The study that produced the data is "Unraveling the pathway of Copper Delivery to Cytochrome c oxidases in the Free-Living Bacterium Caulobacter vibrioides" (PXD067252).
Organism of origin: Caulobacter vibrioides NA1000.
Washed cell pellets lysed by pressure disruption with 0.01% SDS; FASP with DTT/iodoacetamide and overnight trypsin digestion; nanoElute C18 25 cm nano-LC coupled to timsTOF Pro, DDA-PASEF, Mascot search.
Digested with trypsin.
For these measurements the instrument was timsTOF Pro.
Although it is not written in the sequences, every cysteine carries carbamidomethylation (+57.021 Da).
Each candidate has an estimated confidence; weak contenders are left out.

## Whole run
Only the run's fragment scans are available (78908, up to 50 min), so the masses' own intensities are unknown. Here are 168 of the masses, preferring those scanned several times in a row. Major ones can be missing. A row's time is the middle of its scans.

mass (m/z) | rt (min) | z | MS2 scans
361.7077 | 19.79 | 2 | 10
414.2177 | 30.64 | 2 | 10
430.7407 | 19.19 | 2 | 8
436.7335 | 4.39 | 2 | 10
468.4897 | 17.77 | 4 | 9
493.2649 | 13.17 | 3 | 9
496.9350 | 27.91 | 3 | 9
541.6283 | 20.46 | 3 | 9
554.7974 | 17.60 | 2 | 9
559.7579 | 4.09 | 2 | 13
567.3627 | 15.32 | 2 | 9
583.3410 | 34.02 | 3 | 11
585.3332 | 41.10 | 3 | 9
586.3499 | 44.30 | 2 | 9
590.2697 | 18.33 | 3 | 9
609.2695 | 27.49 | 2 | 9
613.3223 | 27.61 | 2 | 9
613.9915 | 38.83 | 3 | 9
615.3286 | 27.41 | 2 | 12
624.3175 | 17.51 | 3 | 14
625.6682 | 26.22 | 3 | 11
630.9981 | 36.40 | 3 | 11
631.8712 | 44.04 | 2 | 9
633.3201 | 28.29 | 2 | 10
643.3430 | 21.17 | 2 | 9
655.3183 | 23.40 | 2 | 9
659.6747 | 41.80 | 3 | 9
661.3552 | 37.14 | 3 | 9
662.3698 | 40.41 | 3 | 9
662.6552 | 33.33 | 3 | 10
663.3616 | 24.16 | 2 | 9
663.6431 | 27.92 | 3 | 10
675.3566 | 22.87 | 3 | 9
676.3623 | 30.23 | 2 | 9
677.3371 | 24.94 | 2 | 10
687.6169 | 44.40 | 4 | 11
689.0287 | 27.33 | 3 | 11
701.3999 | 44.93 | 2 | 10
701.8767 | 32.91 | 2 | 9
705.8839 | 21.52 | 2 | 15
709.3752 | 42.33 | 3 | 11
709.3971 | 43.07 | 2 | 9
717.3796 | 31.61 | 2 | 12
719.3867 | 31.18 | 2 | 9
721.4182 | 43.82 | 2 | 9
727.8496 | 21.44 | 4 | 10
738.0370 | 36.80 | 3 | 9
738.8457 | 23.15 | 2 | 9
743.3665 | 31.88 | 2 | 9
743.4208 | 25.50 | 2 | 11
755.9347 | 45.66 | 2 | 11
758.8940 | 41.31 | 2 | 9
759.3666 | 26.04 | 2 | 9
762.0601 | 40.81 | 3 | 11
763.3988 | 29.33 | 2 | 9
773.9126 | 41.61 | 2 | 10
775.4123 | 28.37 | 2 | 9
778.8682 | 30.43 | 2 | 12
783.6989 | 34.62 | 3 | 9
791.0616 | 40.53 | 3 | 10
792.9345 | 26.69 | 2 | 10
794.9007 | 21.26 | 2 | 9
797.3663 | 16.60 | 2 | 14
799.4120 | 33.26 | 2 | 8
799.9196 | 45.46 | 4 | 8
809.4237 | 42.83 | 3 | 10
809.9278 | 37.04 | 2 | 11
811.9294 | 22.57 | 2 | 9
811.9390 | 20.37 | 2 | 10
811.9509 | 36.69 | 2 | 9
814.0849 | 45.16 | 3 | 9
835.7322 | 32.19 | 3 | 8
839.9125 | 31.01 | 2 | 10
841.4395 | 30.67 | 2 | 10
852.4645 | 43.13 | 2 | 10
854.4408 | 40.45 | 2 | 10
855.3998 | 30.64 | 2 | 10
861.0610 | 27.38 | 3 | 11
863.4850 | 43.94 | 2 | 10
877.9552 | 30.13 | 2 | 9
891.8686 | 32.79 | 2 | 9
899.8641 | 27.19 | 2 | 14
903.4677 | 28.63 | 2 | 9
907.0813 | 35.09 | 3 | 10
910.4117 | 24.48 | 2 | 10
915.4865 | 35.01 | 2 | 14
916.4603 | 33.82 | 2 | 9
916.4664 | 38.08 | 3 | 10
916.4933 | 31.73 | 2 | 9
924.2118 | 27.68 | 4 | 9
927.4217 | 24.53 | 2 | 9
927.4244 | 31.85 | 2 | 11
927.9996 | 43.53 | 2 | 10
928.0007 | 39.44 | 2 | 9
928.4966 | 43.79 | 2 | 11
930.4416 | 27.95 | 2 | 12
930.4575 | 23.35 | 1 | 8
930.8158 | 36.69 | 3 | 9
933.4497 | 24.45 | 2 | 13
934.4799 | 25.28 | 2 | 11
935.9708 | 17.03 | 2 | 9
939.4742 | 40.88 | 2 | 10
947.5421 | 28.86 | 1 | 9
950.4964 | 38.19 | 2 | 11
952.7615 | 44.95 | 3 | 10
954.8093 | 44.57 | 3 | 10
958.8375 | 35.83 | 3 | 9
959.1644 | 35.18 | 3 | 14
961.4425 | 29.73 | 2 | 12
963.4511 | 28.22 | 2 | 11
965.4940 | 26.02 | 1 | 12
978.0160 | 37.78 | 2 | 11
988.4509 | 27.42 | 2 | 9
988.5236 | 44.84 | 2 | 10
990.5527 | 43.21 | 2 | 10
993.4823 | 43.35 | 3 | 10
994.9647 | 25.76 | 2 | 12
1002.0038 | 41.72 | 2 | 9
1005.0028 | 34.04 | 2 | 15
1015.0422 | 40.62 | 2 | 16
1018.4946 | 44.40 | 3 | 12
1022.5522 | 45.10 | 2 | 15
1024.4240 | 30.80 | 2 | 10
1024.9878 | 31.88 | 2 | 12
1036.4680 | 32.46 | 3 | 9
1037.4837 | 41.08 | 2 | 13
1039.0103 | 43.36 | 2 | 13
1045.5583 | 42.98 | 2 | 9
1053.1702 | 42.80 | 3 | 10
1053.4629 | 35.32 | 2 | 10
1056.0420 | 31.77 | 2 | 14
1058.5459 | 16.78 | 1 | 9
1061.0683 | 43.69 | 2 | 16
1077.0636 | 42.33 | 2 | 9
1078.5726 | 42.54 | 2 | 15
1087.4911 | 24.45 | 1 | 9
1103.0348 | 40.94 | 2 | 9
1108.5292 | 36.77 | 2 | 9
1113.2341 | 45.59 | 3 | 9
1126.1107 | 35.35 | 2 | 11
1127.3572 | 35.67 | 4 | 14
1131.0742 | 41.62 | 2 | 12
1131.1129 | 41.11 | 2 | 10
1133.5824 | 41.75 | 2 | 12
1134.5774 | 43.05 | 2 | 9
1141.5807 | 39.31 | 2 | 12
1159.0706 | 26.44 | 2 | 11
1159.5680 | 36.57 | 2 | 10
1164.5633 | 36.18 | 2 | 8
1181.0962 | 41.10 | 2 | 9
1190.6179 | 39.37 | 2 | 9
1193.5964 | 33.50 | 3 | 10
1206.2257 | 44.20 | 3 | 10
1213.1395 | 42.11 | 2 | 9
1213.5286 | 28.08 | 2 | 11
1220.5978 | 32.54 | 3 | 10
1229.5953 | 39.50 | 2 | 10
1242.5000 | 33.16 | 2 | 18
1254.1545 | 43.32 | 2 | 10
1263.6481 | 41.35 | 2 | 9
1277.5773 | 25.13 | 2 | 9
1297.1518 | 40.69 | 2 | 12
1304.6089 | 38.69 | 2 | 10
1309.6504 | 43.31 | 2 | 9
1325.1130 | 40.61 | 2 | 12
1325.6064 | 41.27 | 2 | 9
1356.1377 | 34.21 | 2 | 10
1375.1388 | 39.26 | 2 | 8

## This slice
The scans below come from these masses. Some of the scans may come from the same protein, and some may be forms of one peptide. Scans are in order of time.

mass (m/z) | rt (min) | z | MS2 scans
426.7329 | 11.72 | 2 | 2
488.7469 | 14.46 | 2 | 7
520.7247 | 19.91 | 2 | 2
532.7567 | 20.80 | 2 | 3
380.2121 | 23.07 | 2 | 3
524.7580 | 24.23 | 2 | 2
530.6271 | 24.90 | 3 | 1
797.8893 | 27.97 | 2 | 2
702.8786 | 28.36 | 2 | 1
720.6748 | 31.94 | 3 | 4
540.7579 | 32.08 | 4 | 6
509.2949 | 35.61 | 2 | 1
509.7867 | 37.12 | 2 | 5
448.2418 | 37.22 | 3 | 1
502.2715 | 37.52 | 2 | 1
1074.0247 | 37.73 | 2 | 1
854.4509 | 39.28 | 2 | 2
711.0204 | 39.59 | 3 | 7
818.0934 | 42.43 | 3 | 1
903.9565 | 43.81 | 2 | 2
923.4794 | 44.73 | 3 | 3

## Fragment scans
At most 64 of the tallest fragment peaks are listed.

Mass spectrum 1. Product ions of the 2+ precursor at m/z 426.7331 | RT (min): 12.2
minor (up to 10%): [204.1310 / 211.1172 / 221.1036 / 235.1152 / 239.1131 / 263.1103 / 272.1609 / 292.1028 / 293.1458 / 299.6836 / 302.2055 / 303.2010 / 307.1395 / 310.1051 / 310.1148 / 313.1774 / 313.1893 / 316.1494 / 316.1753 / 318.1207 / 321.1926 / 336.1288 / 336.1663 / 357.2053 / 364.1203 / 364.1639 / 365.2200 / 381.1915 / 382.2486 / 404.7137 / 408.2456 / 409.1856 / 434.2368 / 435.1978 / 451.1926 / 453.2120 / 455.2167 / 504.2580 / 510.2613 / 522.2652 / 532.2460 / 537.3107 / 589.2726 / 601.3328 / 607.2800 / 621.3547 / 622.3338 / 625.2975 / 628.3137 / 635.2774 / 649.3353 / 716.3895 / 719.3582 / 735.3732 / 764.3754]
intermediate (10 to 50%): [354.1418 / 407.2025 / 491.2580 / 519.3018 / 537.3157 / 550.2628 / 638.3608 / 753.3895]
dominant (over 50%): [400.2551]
Candidate: VDTHPVGK
How sure: secure, 99%
Protein: Hpt domain-containing protein (CCNA_01278, A0A0H3C6Y4)
Marked peaks: 204.1310 y2 +GK, 303.2010 y3 +V, 400.2551 y4 +P, 537.3157 y5 +H, 638.3608 y6 +T, 753.3895 y7 +D, 316.1494 b3 +VDT, 453.2120 b4 +H, 550.2628 b5 +P, 649.3353 b6 +V, 735.3732 y7-18, 435.1978 b4-18, 532.2460 b5-18, 522.2652 a5, 211.1172 int TH-28, 221.1036 int TH-18, 239.1131 int TH, 336.1288 int DTH-18, 336.1663 int THP, 354.1418 int DTH, 451.1926 int DTHP

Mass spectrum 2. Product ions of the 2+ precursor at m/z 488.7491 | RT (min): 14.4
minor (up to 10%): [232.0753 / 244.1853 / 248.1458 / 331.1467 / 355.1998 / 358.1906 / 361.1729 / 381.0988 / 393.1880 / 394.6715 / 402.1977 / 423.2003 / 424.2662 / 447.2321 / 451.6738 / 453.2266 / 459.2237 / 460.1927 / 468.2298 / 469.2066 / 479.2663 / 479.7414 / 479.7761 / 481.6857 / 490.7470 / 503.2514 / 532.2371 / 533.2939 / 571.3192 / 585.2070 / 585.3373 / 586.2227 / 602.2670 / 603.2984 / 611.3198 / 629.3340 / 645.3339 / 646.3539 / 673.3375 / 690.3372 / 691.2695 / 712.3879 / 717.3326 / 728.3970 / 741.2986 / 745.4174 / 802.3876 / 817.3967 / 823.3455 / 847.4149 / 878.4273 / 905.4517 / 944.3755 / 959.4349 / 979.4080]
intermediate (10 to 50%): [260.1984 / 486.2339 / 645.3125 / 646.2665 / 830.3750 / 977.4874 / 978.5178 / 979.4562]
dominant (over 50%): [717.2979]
Candidate: ACVRDDIK
How sure: secure, 99%
Protein: Hpt domain-containing protein (CCNA_01278, A0A0H3C6Y4)
Marked peaks: 260.1984 y2 +IK, 646.3539 y5 +RDD, 745.4174 y6 +V, 905.4517 y7 +C, 453.2266 y7^2+, 232.0753 b2 +AC, 331.1467 b3 +V, 602.2670 b5 +RD, 717.2979 b6 +D, 830.3750 b7 +I, 358.1906 y3-17, 629.3340 y5-17, 728.3970 y6-17, 802.3876 a7, 479.7414 precursor-18^2+, 486.2339 int VRDD

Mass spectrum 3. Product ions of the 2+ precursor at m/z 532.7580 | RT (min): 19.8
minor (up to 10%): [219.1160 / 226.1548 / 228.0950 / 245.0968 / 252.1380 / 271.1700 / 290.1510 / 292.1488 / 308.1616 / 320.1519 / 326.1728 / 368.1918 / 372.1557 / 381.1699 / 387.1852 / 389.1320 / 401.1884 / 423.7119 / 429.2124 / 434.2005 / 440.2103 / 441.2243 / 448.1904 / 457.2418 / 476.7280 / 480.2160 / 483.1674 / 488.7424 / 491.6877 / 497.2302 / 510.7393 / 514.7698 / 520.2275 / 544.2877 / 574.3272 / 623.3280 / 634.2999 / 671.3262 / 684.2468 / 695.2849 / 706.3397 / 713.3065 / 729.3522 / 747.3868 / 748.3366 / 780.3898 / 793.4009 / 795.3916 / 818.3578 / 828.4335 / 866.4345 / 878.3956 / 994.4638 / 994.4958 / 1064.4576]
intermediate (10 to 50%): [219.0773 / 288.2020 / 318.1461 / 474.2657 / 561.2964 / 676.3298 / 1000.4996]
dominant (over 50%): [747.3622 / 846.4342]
Candidate: AM[Oxidation]VADSADLR
How sure: secure, 99%
Protein: ATP synthase subunit delta (atpH, B8H5I3)
Marked peaks: 288.2020 y2 +LR, 474.2657 y4 +AD, 561.2964 y5 +S, 676.3298 y6 +D, 747.3622 y7 +A, 846.4342 y8 +V, 423.7119 y8^2+, 497.2302 y9^2+ +M[Oxidation], 219.0773 b2 +AM[Oxidation], 318.1461 b3 +V, 457.2418 y4-17, 729.3522 y7-18, 828.4335 y8-18, 440.2103 b5-64, 713.3065 b8-64, 290.1510 a3, 387.1852 int SADL

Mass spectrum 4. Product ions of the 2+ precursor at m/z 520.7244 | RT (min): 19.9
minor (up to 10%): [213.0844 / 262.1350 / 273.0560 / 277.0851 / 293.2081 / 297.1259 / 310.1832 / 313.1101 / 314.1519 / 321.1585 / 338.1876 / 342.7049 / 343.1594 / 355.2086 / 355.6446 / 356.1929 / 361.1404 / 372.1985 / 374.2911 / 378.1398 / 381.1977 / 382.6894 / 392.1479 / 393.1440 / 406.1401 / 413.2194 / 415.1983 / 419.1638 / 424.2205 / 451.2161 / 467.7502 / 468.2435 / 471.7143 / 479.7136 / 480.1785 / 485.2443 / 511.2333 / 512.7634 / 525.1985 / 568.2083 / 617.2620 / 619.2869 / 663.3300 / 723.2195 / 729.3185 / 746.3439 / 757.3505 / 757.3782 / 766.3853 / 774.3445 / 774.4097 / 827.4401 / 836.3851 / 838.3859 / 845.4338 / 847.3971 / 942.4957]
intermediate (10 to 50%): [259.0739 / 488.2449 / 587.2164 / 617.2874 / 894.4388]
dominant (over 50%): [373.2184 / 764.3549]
Candidate: EM[Oxidation]FEDPTR
How sure: secure, 99%
Protein: Citrate synthase (CCNA_01983, A0A0H3C985)
Marked peaks: 373.2184 y3 +PTR, 488.2449 y4 +D, 617.2874 y5 +E, 764.3549 y6 +F, 277.0851 b2 +EM[Oxidation], 355.2086 y3-18, 356.1929 y3-17, 746.3439 y6-18, 847.3971 y7-64, 213.0844 b2-64, 259.0739 b2-18, 406.1401 b3-18

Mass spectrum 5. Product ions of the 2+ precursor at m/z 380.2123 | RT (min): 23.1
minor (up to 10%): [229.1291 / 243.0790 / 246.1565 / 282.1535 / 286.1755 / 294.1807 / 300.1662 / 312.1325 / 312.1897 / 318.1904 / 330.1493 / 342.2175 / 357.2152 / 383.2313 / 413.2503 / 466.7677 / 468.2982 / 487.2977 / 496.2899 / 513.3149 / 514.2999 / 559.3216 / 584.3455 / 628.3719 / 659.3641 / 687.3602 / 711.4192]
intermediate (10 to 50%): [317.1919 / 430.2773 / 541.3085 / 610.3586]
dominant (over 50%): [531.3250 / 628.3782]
Candidate: MPTIAAR
How sure: secure, 99%
Protein: Citrate synthase (CCNA_01983, A0A0H3C985)
Marked peaks: 246.1565 y2 +AR, 317.1919 y3 +A, 430.2773 y4 +I, 531.3250 y5 +T, 628.3782 y6 +P, 330.1493 b3 +MPT, 229.1291 y2-17, 300.1662 y3-17, 413.2503 y4-17, 513.3149 y5-18, 514.2999 y5-17, 286.1755 int TIA, 294.1807 int PTI-18, 312.1897 int PTI, 357.2152 int TIAA, 383.2313 int PTIA

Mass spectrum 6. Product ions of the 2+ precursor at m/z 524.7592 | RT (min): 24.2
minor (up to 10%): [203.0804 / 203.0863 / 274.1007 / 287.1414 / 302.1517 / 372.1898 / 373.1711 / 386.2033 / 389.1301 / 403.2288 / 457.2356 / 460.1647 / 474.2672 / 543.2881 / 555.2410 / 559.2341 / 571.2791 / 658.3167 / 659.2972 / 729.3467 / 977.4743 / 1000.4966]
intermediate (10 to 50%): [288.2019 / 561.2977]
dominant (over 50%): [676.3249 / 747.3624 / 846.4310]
Relative to scan 3, this peptide measures about 16.00 Da lighter. The peaks in common include scan 3's y2, y4, y5, y6, y7 and y8. Moved by the same mass: scan 3's b2 to 203.0863, b3 to 302.1517.
Candidate: AMVADSADLR
How sure: secure, 99%
Protein: ATP synthase subunit delta (atpH, B8H5I3)
Marked peaks: 288.2019 y2 +LR, 403.2288 y3 +D, 474.2672 y4 +A, 561.2977 y5 +S, 676.3249 y6 +D, 747.3624 y7 +A, 846.4310 y8 +V, 977.4743 y9 +M, 203.0863 b2 +AM, 302.1517 b3 +V, 386.2033 y3-17, 457.2356 y4-17, 543.2881 y5-18, 658.3167 y6-18, 659.2972 y6-17, 729.3467 y7-18, 274.1007 int ADS, 373.1711 int VADS, 389.1301 int DSAD

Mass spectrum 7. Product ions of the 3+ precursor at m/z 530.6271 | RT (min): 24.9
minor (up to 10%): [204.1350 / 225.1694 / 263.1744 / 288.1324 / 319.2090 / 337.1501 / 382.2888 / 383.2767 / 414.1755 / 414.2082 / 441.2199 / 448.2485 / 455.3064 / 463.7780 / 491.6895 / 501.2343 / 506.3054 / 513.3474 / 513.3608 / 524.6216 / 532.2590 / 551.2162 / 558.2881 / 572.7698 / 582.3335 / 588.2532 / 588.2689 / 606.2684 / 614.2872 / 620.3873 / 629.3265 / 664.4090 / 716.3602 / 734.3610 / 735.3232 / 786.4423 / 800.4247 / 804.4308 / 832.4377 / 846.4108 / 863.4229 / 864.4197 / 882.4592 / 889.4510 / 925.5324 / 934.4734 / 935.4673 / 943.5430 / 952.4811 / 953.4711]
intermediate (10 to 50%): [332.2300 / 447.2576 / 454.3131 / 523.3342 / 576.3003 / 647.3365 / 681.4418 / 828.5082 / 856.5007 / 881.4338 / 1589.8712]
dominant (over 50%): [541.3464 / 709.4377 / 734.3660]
Candidate: RLIASPAFSAEDKGK
How sure: secure, 99%
Protein: ATP synthase subunit delta (atpH, B8H5I3)
Marked peaks: 204.1350 y2 +GK, 332.2300 y3 +K, 447.2576 y4 +D, 576.3003 y5 +E, 647.3365 y6 +A, 734.3660 y7 +S, 881.4338 y8 +F, 441.2199 y8^2+, 952.4811 y9 +A, 383.2767 b3 +RLI, 454.3131 b4 +A, 541.3464 b5 +S, 709.4377 b7 +PA, 856.5007 b8 +F, 943.5430 b9 +S, 558.2881 y5-18, 629.3265 y6-18, 716.3602 y7-18, 863.4229 y8-18, 864.4197 y8-17, 934.4734 y9-18, 523.3342 b5-18, 620.3873 b6-18, 925.5324 b9-18, 681.4418 a7, 828.5082 a8, 524.6216 precursor-18^3+, 1589.8712 precursor

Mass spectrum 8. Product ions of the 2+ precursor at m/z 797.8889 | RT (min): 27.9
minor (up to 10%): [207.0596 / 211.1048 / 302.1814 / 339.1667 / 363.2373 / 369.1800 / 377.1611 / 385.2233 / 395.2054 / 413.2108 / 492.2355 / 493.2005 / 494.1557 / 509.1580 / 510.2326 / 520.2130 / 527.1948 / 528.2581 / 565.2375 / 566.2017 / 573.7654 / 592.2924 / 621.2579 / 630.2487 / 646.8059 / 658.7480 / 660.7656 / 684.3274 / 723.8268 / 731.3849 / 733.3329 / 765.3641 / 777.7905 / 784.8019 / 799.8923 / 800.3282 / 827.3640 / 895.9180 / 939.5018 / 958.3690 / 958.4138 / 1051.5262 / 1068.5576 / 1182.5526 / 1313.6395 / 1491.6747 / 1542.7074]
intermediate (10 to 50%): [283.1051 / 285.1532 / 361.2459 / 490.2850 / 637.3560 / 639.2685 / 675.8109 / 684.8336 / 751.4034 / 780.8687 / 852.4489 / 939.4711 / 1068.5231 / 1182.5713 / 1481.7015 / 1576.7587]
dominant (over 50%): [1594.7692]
Candidate: LNGQNESTNFELTK
How sure: secure, 99%
Protein: Cell division coordinator CpoB (ybgF, A0A0H3CBB8)
Marked peaks: 361.2459 y3 +LTK, 490.2850 y4 +E, 637.3560 y5 +F, 751.4034 y6 +N, 852.4489 y7 +T, 939.4711 y8 +S, 1068.5231 y9 +E, 1182.5713 y10 +N, 684.3274 y12^2+ +GQ, 1481.7015 y13 +N, 285.1532 b3 +LNG, 413.2108 b4 +Q, 958.4138 b9, 646.8059 y11-18^2+, 675.8109 y12-17^2+, 211.1048 b2-17, 395.2054 b4-18, 510.2326 b5-17, 639.2685 b6-17, 827.3640 b8-17, 385.2233 a4, 1594.7692 precursor

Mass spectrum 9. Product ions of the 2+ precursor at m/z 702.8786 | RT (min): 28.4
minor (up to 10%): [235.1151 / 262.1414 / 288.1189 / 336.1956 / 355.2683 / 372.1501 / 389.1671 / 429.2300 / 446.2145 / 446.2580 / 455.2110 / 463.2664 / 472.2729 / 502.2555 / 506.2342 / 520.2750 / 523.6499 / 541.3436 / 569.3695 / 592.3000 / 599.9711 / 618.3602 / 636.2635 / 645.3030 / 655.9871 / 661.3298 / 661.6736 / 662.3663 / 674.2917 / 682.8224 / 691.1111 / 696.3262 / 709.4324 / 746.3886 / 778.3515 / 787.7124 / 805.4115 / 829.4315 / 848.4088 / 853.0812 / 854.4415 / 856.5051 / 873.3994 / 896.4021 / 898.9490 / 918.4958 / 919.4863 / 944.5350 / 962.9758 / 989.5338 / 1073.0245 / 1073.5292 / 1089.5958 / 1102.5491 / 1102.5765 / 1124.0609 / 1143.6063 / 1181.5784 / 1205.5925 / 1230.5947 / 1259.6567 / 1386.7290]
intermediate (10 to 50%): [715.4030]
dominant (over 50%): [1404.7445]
Compared with scan 7, this peptide measures about 185.12 Da lighter. Shared peaks include that scan's b5, b7 and b8. Shifted by that mass: that scan's y4 to 262.1414 (y2 here), y8 to 696.3262 (y6 here).
Candidate: RLIASPAFSAEDK
How sure: probable, 90%
Protein: ATP synthase subunit delta (atpH, B8H5I3)
Marked peaks: 262.1414 y2 +DK, 696.3262 y6, 541.3436 b5, 709.4324 b7 +PA, 856.5051 b8 +F, 472.2729 b9^2+ +S, 1143.6063 b11 +AE, 463.2664 b9-18^2+, 1404.7445 precursor
Another precursor seems to contribute: VTTDALDAVGNTTK, 2+, precursor 703.36. Ions: 520.2750 y5, 805.4115 y8, 918.4958 y9, 989.5338 y10

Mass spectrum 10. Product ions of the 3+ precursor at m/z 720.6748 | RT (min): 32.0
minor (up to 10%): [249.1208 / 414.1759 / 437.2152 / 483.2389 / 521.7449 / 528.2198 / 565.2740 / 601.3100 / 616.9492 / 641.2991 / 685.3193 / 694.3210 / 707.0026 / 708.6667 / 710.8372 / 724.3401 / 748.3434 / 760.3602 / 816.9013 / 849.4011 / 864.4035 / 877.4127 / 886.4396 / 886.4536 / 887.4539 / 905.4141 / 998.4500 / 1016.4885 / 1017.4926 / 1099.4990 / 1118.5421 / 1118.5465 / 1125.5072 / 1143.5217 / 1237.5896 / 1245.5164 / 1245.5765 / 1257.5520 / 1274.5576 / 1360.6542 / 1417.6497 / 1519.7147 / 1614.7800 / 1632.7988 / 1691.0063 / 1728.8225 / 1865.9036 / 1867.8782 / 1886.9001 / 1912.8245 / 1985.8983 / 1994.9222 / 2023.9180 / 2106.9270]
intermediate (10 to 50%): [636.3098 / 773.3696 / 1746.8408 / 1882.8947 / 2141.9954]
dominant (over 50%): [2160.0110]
Candidate: FEHNITYHTMLHAQFDR
How sure: secure, 99%
Protein: Citrate synthase (CCNA_01983, A0A0H3C985)
Marked peaks: 437.2152 y3 +FDR, 565.2740 y4 +Q, 636.3098 y5 +A, 773.3696 y6 +H, 886.4536 y7 +L, 1017.4926 y8 +M, 1118.5421 y9 +T, 1519.7147 y12 +TYH, 760.3602 y12^2+, 1632.7988 y13 +I, 816.9013 y13^2+, 1746.8408 y14 +N, 414.1759 b3 +FEH, 528.2198 b4 +N, 641.2991 b5 +I, 905.4141 b7 +TY, 521.7449 b8^2+ +H, 1143.5217 b9 +T, 1274.5576 b10 +M, 694.3210 b11^2+ +L, 1985.8983 b16, 1237.5896 y10-18, 1614.7800 y13-18, 1728.8225 y14-18, 1865.9036 y15-18, 1994.9222 y16-18, 724.3401 b6-18, 1125.5072 b9-18, 685.3193 b11-18^2+, 249.1208 a2, 2160.0110 precursor, 483.2389 int HTML

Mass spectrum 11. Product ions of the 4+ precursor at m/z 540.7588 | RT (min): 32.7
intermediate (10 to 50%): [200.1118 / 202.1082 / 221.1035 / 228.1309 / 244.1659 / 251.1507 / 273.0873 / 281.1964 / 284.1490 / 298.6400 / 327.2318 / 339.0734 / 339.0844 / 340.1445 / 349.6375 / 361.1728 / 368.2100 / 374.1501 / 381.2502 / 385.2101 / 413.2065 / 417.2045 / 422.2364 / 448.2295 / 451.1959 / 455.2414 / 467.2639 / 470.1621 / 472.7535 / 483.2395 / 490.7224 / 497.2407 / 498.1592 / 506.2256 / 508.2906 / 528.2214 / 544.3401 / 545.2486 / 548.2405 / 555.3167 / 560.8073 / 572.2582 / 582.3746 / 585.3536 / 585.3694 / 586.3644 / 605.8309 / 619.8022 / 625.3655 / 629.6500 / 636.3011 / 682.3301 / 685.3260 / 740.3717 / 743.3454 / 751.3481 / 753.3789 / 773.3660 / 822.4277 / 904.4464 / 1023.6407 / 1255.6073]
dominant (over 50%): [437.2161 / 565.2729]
Same neutral mass as scan 10, in a different charge state. The peaks in common include that scan's b4, y3, y4, y5 and y6.
Candidate: FEHNITYHTMLHAQFDR
How sure: probable, 90%
Protein: Citrate synthase (CCNA_01983, A0A0H3C985)
Marked peaks: 437.2161 y3 +FDR, 565.2729 y4 +Q, 636.3011 y5 +A, 773.3660 y6 +H, 1255.6073 y10, 528.2214 b4, 572.2582 b9^2+, 548.2405 y4-17, 619.8022 y10-17^2+, 751.3481 y12-18^2+, 685.3260 b11-18^2+, 483.2395 int HTML

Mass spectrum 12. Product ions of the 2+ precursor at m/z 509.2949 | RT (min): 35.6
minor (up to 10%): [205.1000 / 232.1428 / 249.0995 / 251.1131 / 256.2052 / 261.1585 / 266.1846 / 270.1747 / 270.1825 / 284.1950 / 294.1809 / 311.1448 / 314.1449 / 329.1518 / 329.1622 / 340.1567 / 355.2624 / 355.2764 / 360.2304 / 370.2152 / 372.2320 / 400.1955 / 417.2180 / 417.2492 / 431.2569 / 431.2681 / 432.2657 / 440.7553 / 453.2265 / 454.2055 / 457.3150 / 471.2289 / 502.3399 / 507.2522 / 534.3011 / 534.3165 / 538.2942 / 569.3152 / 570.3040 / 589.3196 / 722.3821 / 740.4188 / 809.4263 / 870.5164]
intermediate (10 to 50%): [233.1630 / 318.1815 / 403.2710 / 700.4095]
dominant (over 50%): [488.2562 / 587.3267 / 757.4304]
Candidate: FLGLVAANGR
How sure: secure, 99%
Protein: ATP synthase subunit delta (atpH, B8H5I3)
Marked peaks: 232.1428 y2 +GR, 417.2180 y4 +AN, 488.2562 y5 +A, 587.3267 y6 +V, 700.4095 y7 +L, 757.4304 y8 +G, 870.5164 y9 +L, 261.1585 b2 +FL, 318.1815 b3 +G, 431.2681 b4 +L, 329.1518 y3-17, 400.1955 y4-17, 471.2289 y5-17, 570.3040 y6-17, 233.1630 a2, 403.2710 a4, 270.1825 int GLV, 284.1950 int LGL, 314.1449 int AANG

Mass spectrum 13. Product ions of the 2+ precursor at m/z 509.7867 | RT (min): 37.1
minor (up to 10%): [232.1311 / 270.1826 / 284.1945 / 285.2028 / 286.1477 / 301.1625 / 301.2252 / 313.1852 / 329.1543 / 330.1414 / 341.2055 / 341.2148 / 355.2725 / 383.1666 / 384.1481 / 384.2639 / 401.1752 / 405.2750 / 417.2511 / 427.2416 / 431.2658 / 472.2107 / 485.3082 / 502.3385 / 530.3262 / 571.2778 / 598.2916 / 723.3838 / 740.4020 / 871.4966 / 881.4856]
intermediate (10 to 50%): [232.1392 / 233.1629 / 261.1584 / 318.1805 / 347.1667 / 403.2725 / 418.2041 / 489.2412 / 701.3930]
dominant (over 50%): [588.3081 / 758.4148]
Relative to scan 12, this peptide measures about 0.98 Da heavier. The peaks in common include that scan's b2, b3, b4 and y2. Moved by the same mass: that scan's y4 to 418.2041, y5 to 489.2412, y6 to 588.3081, y7 to 701.3930, y8 to 758.4148.
Candidate: FLGLVAAN[Deamidated]GR
How sure: secure, 99%
Protein: ATP synthase subunit delta (atpH, B8H5I3)
Marked peaks: 232.1392 y2 +GR, 347.1667 y3 +N[Deamidated], 418.2041 y4 +A, 489.2412 y5 +A, 588.3081 y6 +V, 701.3930 y7 +L, 758.4148 y8 +G, 871.4966 y9 +L, 261.1584 b2 +FL, 318.1805 b3 +G, 431.2658 b4 +L, 329.1543 y3-18, 330.1414 y3-17, 401.1752 y4-17, 472.2107 y5-17, 571.2778 y6-17, 286.1477 y6-17^2+, 233.1629 a2, 403.2725 a4, 270.1826 int GLV, 284.1945 int LGL, 341.2148 int GLVA

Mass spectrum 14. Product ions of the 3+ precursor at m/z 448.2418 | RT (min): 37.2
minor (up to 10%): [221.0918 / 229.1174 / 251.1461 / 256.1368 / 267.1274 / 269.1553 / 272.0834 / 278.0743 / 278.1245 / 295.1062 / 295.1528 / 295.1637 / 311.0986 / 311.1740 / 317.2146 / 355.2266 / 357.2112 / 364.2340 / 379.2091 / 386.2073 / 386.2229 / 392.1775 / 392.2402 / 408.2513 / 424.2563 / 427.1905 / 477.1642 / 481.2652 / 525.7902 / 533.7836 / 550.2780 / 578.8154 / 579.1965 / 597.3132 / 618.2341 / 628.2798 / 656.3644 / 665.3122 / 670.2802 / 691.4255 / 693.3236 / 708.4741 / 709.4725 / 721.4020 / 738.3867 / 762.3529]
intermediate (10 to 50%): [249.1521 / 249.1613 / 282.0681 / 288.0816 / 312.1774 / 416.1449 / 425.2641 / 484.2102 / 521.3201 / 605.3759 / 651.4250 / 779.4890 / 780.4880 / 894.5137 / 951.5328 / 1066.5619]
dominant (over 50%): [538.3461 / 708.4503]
Candidate: YIDGDAGILLHR
How sure: secure, 99%
Protein: Citrate synthase (CCNA_01983, A0A0H3C985)
Marked peaks: 312.1774 y2 +HR, 425.2641 y3 +L, 538.3461 y4 +L, 651.4250 y5 +I, 708.4503 y6 +G, 779.4890 y7 +A, 894.5137 y8 +D, 951.5328 y9 +G, 1066.5619 y10 +D, 533.7836 y10^2+, 392.1775 b3 +YID, 295.1528 y2-17, 521.3201 y4-17, 691.4255 y6-17, 249.1613 a2, 229.1174 int ID, 288.0816 int DGD, 364.2340 int LLH

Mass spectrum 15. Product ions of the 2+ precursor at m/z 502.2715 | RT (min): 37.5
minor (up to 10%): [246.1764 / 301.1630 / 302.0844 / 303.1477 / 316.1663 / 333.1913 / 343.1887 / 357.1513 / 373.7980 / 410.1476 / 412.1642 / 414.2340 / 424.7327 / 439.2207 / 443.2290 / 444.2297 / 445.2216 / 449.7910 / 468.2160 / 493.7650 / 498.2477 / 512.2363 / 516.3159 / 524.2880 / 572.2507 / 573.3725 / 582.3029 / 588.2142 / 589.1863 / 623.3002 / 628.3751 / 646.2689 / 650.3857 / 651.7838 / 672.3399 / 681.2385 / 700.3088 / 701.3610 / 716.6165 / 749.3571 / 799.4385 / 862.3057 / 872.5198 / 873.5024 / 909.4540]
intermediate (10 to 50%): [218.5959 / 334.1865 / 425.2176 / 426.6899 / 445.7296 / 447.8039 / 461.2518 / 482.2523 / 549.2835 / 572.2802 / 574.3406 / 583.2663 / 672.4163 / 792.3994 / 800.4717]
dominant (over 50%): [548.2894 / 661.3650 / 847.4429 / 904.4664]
Candidate: VGWISQWK
How sure: secure, 99%
Protein: Citrate synthase (CCNA_01983, A0A0H3C985)
Marked peaks: 333.1913 y2 +WK, 461.2518 y3 +Q, 661.3650 y5 +IS, 847.4429 y6 +W, 904.4664 y7 +G, 316.1663 y2-17

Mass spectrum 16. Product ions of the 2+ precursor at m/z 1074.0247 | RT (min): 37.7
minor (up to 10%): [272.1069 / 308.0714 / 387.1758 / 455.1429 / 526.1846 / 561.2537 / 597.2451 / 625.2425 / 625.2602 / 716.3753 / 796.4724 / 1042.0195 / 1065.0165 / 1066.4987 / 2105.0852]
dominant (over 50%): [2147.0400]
Candidate: M[Oxidation]CFAVPAEDWKPNPVLTR
How sure: probable, 90%
Protein: Citrate synthase (CCNA_01983, A0A0H3C985)
Marked peaks: 796.4724 y7, 308.0714 b2 +M[Oxidation]C, 455.1429 b3 +F, 526.1846 b4 +A, 625.2425 b5 +V, 561.2537 b5-64, 1065.0165 precursor-18^2+, 2147.0400 precursor

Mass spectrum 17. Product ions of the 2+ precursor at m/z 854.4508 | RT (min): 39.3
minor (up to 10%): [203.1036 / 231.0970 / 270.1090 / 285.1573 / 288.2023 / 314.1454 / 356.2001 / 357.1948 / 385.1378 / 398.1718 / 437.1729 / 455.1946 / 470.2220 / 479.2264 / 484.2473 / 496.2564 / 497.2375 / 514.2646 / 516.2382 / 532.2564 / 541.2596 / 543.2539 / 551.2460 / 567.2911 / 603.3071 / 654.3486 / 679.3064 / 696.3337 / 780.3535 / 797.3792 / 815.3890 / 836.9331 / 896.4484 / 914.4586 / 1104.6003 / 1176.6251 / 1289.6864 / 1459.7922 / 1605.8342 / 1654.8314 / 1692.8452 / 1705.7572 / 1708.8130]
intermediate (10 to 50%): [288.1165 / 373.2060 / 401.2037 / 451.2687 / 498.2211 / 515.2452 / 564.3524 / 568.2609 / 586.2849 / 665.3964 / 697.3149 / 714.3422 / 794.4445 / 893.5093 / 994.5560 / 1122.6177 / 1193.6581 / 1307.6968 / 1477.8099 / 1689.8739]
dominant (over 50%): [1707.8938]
Candidate: TEGLNAQTVETLYLR
How sure: secure, 99%
Protein: Hpt domain-containing protein (CCNA_01278, A0A0H3C6Y4)
Marked peaks: 288.2023 y2 +LR, 451.2687 y3 +Y, 564.3524 y4 +L, 665.3964 y5 +T, 794.4445 y6 +E, 893.5093 y7 +V, 994.5560 y8 +T, 1122.6177 y9 +Q, 1193.6581 y10 +A, 1307.6968 y11 +N, 654.3486 y11^2+, 1477.8099 y13 +GL, 231.0970 b2 +TE, 288.1165 b3 +G, 401.2037 b4 +L, 515.2452 b5 +N, 586.2849 b6 +A, 714.3422 b7 +Q, 815.3890 b8 +T, 914.4586 b9 +V, 1104.6003 y9-18, 1176.6251 y10-17, 1289.6864 y11-18, 1459.7922 y13-18, 270.1090 b3-18, 497.2375 b5-18, 498.2211 b5-17, 696.3337 b7-18, 697.3149 b7-17, 797.3792 b8-18, 896.4484 b9-18, 203.1036 a2, 373.2060 a4, 1707.8938 precursor, 285.1573 int GLN, 314.1454 int NAQ

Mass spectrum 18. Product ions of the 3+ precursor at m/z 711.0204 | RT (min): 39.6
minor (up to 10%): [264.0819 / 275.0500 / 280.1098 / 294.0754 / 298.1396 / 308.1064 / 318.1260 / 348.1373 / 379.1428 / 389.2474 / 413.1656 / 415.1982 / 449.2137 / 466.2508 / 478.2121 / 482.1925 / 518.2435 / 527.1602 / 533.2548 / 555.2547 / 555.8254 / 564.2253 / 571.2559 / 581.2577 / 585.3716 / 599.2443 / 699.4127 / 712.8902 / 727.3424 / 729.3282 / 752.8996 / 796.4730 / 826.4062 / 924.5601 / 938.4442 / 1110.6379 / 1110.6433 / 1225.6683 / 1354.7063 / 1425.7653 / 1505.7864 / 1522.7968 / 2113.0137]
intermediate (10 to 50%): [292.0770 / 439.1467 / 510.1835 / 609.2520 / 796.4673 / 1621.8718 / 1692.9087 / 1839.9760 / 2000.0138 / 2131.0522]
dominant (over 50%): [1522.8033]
Relative to scan 16, the neutral mass is about 16.00 Da lighter. Recurring here: scan 16's y7. Shifted by that mass: that scan's b2 to 292.0770, b3 to 439.1467, b4 to 510.1835, b5 to 609.2520.
Candidate: MCFAVPAEDWKPNPVLTR
How sure: secure, 99%
Protein: Citrate synthase (CCNA_01983, A0A0H3C985)
Marked peaks: 389.2474 y3 +LTR, 585.3716 y5 +PV, 699.4127 y6 +N, 796.4673 y7 +P, 924.5601 y8 +K, 1110.6433 y9 +W, 555.8254 y9^2+, 1225.6683 y10 +D, 1354.7063 y11 +E, 1522.8033 y13 +PA, 1621.8718 y14 +V, 1692.9087 y15 +A, 1839.9760 y16 +F, 2000.0138 y17 +C, 292.0770 b2 +MC, 439.1467 b3 +F, 510.1835 b4 +A, 609.2520 b5 +V, 1505.7864 y13-17, 752.8996 y13-18^2+, 264.0819 a2, 482.1925 a4, 581.2577 a5, 2131.0522 precursor, 280.1098 int CF-28, 298.1396 int PAE, 308.1064 int CF, 379.1428 int CFA, 413.1656 int PAED, 478.2121 int CFAV, 599.2443 int PAEDW, 727.3424 int PAEDWK

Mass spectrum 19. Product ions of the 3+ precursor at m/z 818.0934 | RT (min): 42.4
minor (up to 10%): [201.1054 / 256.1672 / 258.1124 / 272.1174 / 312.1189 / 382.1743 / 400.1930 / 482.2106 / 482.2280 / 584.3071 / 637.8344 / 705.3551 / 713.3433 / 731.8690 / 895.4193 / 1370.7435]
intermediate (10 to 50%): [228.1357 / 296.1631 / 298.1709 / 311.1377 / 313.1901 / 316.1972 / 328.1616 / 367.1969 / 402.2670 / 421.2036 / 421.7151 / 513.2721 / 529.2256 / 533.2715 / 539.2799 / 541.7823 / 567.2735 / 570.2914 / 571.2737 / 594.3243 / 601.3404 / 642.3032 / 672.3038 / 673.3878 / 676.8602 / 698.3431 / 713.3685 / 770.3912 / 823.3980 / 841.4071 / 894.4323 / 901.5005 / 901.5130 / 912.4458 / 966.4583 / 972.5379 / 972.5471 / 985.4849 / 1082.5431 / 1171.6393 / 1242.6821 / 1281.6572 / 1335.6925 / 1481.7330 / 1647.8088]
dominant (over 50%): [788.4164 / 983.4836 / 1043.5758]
Candidate: QAIAEAQEAAVQAQAALDAEALAAK
How sure: secure, 99%
Protein: Uncharacterized protein (CCNA_03888, A0A0H3ICY1)
Marked peaks: 402.2670 y4, 673.3878 y7 +AEA, 788.4164 y8 +D, 901.5005 y9 +L, 972.5379 y10 +A, 1043.5758 y11 +A, 1171.6393 y12 +Q, 1242.6821 y13 +A, 1370.7435 y14 +Q, 313.1901 b3 +QAI, 513.2721 b5 +AE, 584.3071 b6 +A, 841.4071 b8 +QE, 912.4458 b9 +A, 983.4836 b10 +A, 1082.5431 b11 +V, 1281.6572 b13 +QA, 676.8602 y14-18^2+, 296.1631 b3-17, 367.1969 b4-17, 567.2735 b6-17, 823.3980 b8-18, 894.4323 b9-18, 895.4193 b9-17, 966.4583 b10-17, 228.1357 int VQ, 256.1672 int AIA, 328.1616 int QAQ

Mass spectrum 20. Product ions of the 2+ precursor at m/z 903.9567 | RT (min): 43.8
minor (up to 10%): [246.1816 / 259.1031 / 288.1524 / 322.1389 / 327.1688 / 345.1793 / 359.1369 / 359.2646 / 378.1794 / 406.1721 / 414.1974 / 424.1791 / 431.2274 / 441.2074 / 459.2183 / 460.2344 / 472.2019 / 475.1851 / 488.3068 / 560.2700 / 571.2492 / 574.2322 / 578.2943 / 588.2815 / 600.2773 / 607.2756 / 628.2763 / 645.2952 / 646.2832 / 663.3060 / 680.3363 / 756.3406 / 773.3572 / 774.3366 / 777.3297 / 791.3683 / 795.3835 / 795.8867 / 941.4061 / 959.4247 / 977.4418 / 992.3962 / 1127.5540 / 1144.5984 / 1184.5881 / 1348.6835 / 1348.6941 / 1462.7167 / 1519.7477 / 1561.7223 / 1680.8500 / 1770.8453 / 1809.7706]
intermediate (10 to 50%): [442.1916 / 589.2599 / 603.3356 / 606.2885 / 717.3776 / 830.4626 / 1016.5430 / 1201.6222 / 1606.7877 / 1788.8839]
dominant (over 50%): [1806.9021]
Candidate: SLSGNFGQWLNDEIVK
How sure: secure, 99%
Protein: Hpt domain-containing protein (CCNA_01278, A0A0H3C6Y4)
Marked peaks: 246.1816 y2 +VK, 359.2646 y3 +I, 488.3068 y4 +E, 603.3356 y5 +D, 717.3776 y6 +N, 830.4626 y7 +L, 1016.5430 y8 +W, 1144.5984 y9 +Q, 1201.6222 y10 +G, 1348.6941 y11 +F, 1462.7167 y12 +N, 1519.7477 y13 +G, 1606.7877 y14 +S, 288.1524 b3 +SLS, 345.1793 b4 +G, 459.2183 b5 +N, 606.2885 b6 +F, 663.3060 b7 +G, 791.3683 b8 +Q, 977.4418 b9 +W, 1561.7223 b14, 1184.5881 y10-17, 795.3835 y14-17^2+, 327.1688 b4-18, 441.2074 b5-18, 442.1916 b5-17, 588.2815 b6-18, 589.2599 b6-17, 645.2952 b7-18, 646.2832 b7-17, 773.3572 b8-18, 774.3366 b8-17, 959.4247 b9-18, 431.2274 a5, 578.2943 a6, 1806.9021 precursor, 259.1031 int SGN, 406.1721 int SGNF, 472.2019 int LNDE, 795.8867 y14-17^2+ 13C

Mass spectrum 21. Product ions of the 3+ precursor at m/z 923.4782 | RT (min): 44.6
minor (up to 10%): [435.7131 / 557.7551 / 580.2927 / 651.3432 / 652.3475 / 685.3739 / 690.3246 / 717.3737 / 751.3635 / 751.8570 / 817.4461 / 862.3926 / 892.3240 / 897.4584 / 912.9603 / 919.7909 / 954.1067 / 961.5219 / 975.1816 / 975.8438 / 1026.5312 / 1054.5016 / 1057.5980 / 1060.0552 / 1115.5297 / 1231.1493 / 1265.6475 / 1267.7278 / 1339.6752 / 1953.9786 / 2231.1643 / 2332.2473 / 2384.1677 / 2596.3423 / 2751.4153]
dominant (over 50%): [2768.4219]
Candidate: TAHEVLAELGHNNDPLLQVAQELEK
How sure: probable, 90%
Protein: Citrate synthase (CCNA_01983, A0A0H3C985)
Marked peaks: 717.3737 y6, 1057.5980 y9 +LQV, 1267.7278 y11 +PL, 2231.1643 y20, 2596.3423 y23 +HEV, 651.3432 b6, 751.3635 b14^2+, 912.9603 b17^2+ +PLL, 1026.5312 b19^2+ +QV, 2768.4219 precursor

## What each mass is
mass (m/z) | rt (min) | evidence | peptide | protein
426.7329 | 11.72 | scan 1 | VDTHPVGK | Hpt domain-containing protein (A0A0H3C6Y4)
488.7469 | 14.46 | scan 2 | ACVRDDIK | Hpt domain-containing protein (A0A0H3C6Y4)
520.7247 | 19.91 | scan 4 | EM[Oxidation]FEDPTR | Citrate synthase (A0A0H3C985)
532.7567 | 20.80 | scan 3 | AM[Oxidation]VADSADLR | atpH
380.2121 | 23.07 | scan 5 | MPTIAAR | Citrate synthase (A0A0H3C985)
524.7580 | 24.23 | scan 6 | AMVADSADLR | atpH
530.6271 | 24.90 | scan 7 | RLIASPAFSAEDKGK | atpH
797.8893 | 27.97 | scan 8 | LNGQNESTNFELTK | ybgF
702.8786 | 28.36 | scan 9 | RLIASPAFSAEDK | atpH
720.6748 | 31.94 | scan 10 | FEHNITYHTMLHAQFDR | Citrate synthase (A0A0H3C985)
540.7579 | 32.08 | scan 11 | FEHNITYHTMLHAQFDR | Citrate synthase (A0A0H3C985)
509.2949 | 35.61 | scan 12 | FLGLVAANGR | atpH
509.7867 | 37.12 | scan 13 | FLGLVAAN[Deamidated]GR | atpH
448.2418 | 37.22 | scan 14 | YIDGDAGILLHR | Citrate synthase (A0A0H3C985)
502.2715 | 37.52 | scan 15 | VGWISQWK | Citrate synthase (A0A0H3C985)
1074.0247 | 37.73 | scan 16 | M[Oxidation]CFAVPAEDWKPNPVLTR | Citrate synthase (A0A0H3C985)
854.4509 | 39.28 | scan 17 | TEGLNAQTVETLYLR | Hpt domain-containing protein (A0A0H3C6Y4)
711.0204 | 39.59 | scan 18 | MCFAVPAEDWKPNPVLTR | Citrate synthase (A0A0H3C985)
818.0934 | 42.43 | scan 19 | QAIAEAQEAAVQAQAALDAEALAAK | Uncharacterized protein (A0A0H3ICY1)
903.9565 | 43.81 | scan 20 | SLSGNFGQWLNDEIVK | Hpt domain-containing protein (A0A0H3C6Y4)
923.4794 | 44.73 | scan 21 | TAHEVLAELGHNNDPLLQVAQELEK | Citrate synthase (A0A0H3C985)

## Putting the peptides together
- Scans 1, 2, 17 and 20: 4 peptides of Hpt domain-containing protein (CCNA_01278, A0A0H3C6Y4). These scans cover residues 40-55, 65-79 and 129-144 of its 162 residues.
- Scans 3, 6, 7, 9, 12 and 13: 4 peptides of ATP synthase subunit delta (atpH, B8H5I3). These scans cover residues 40-64 and 82-91 of its 184 residues.
- Scans 4, 5, 10, 11, 14, 15, 16, 18 and 21: 7 peptides of Citrate synthase (CCNA_01983, A0A0H3C985). These scans cover residues 58-69, 103-119, 168-174, 200-217, 319-343 and 388-403 of its 426 residues.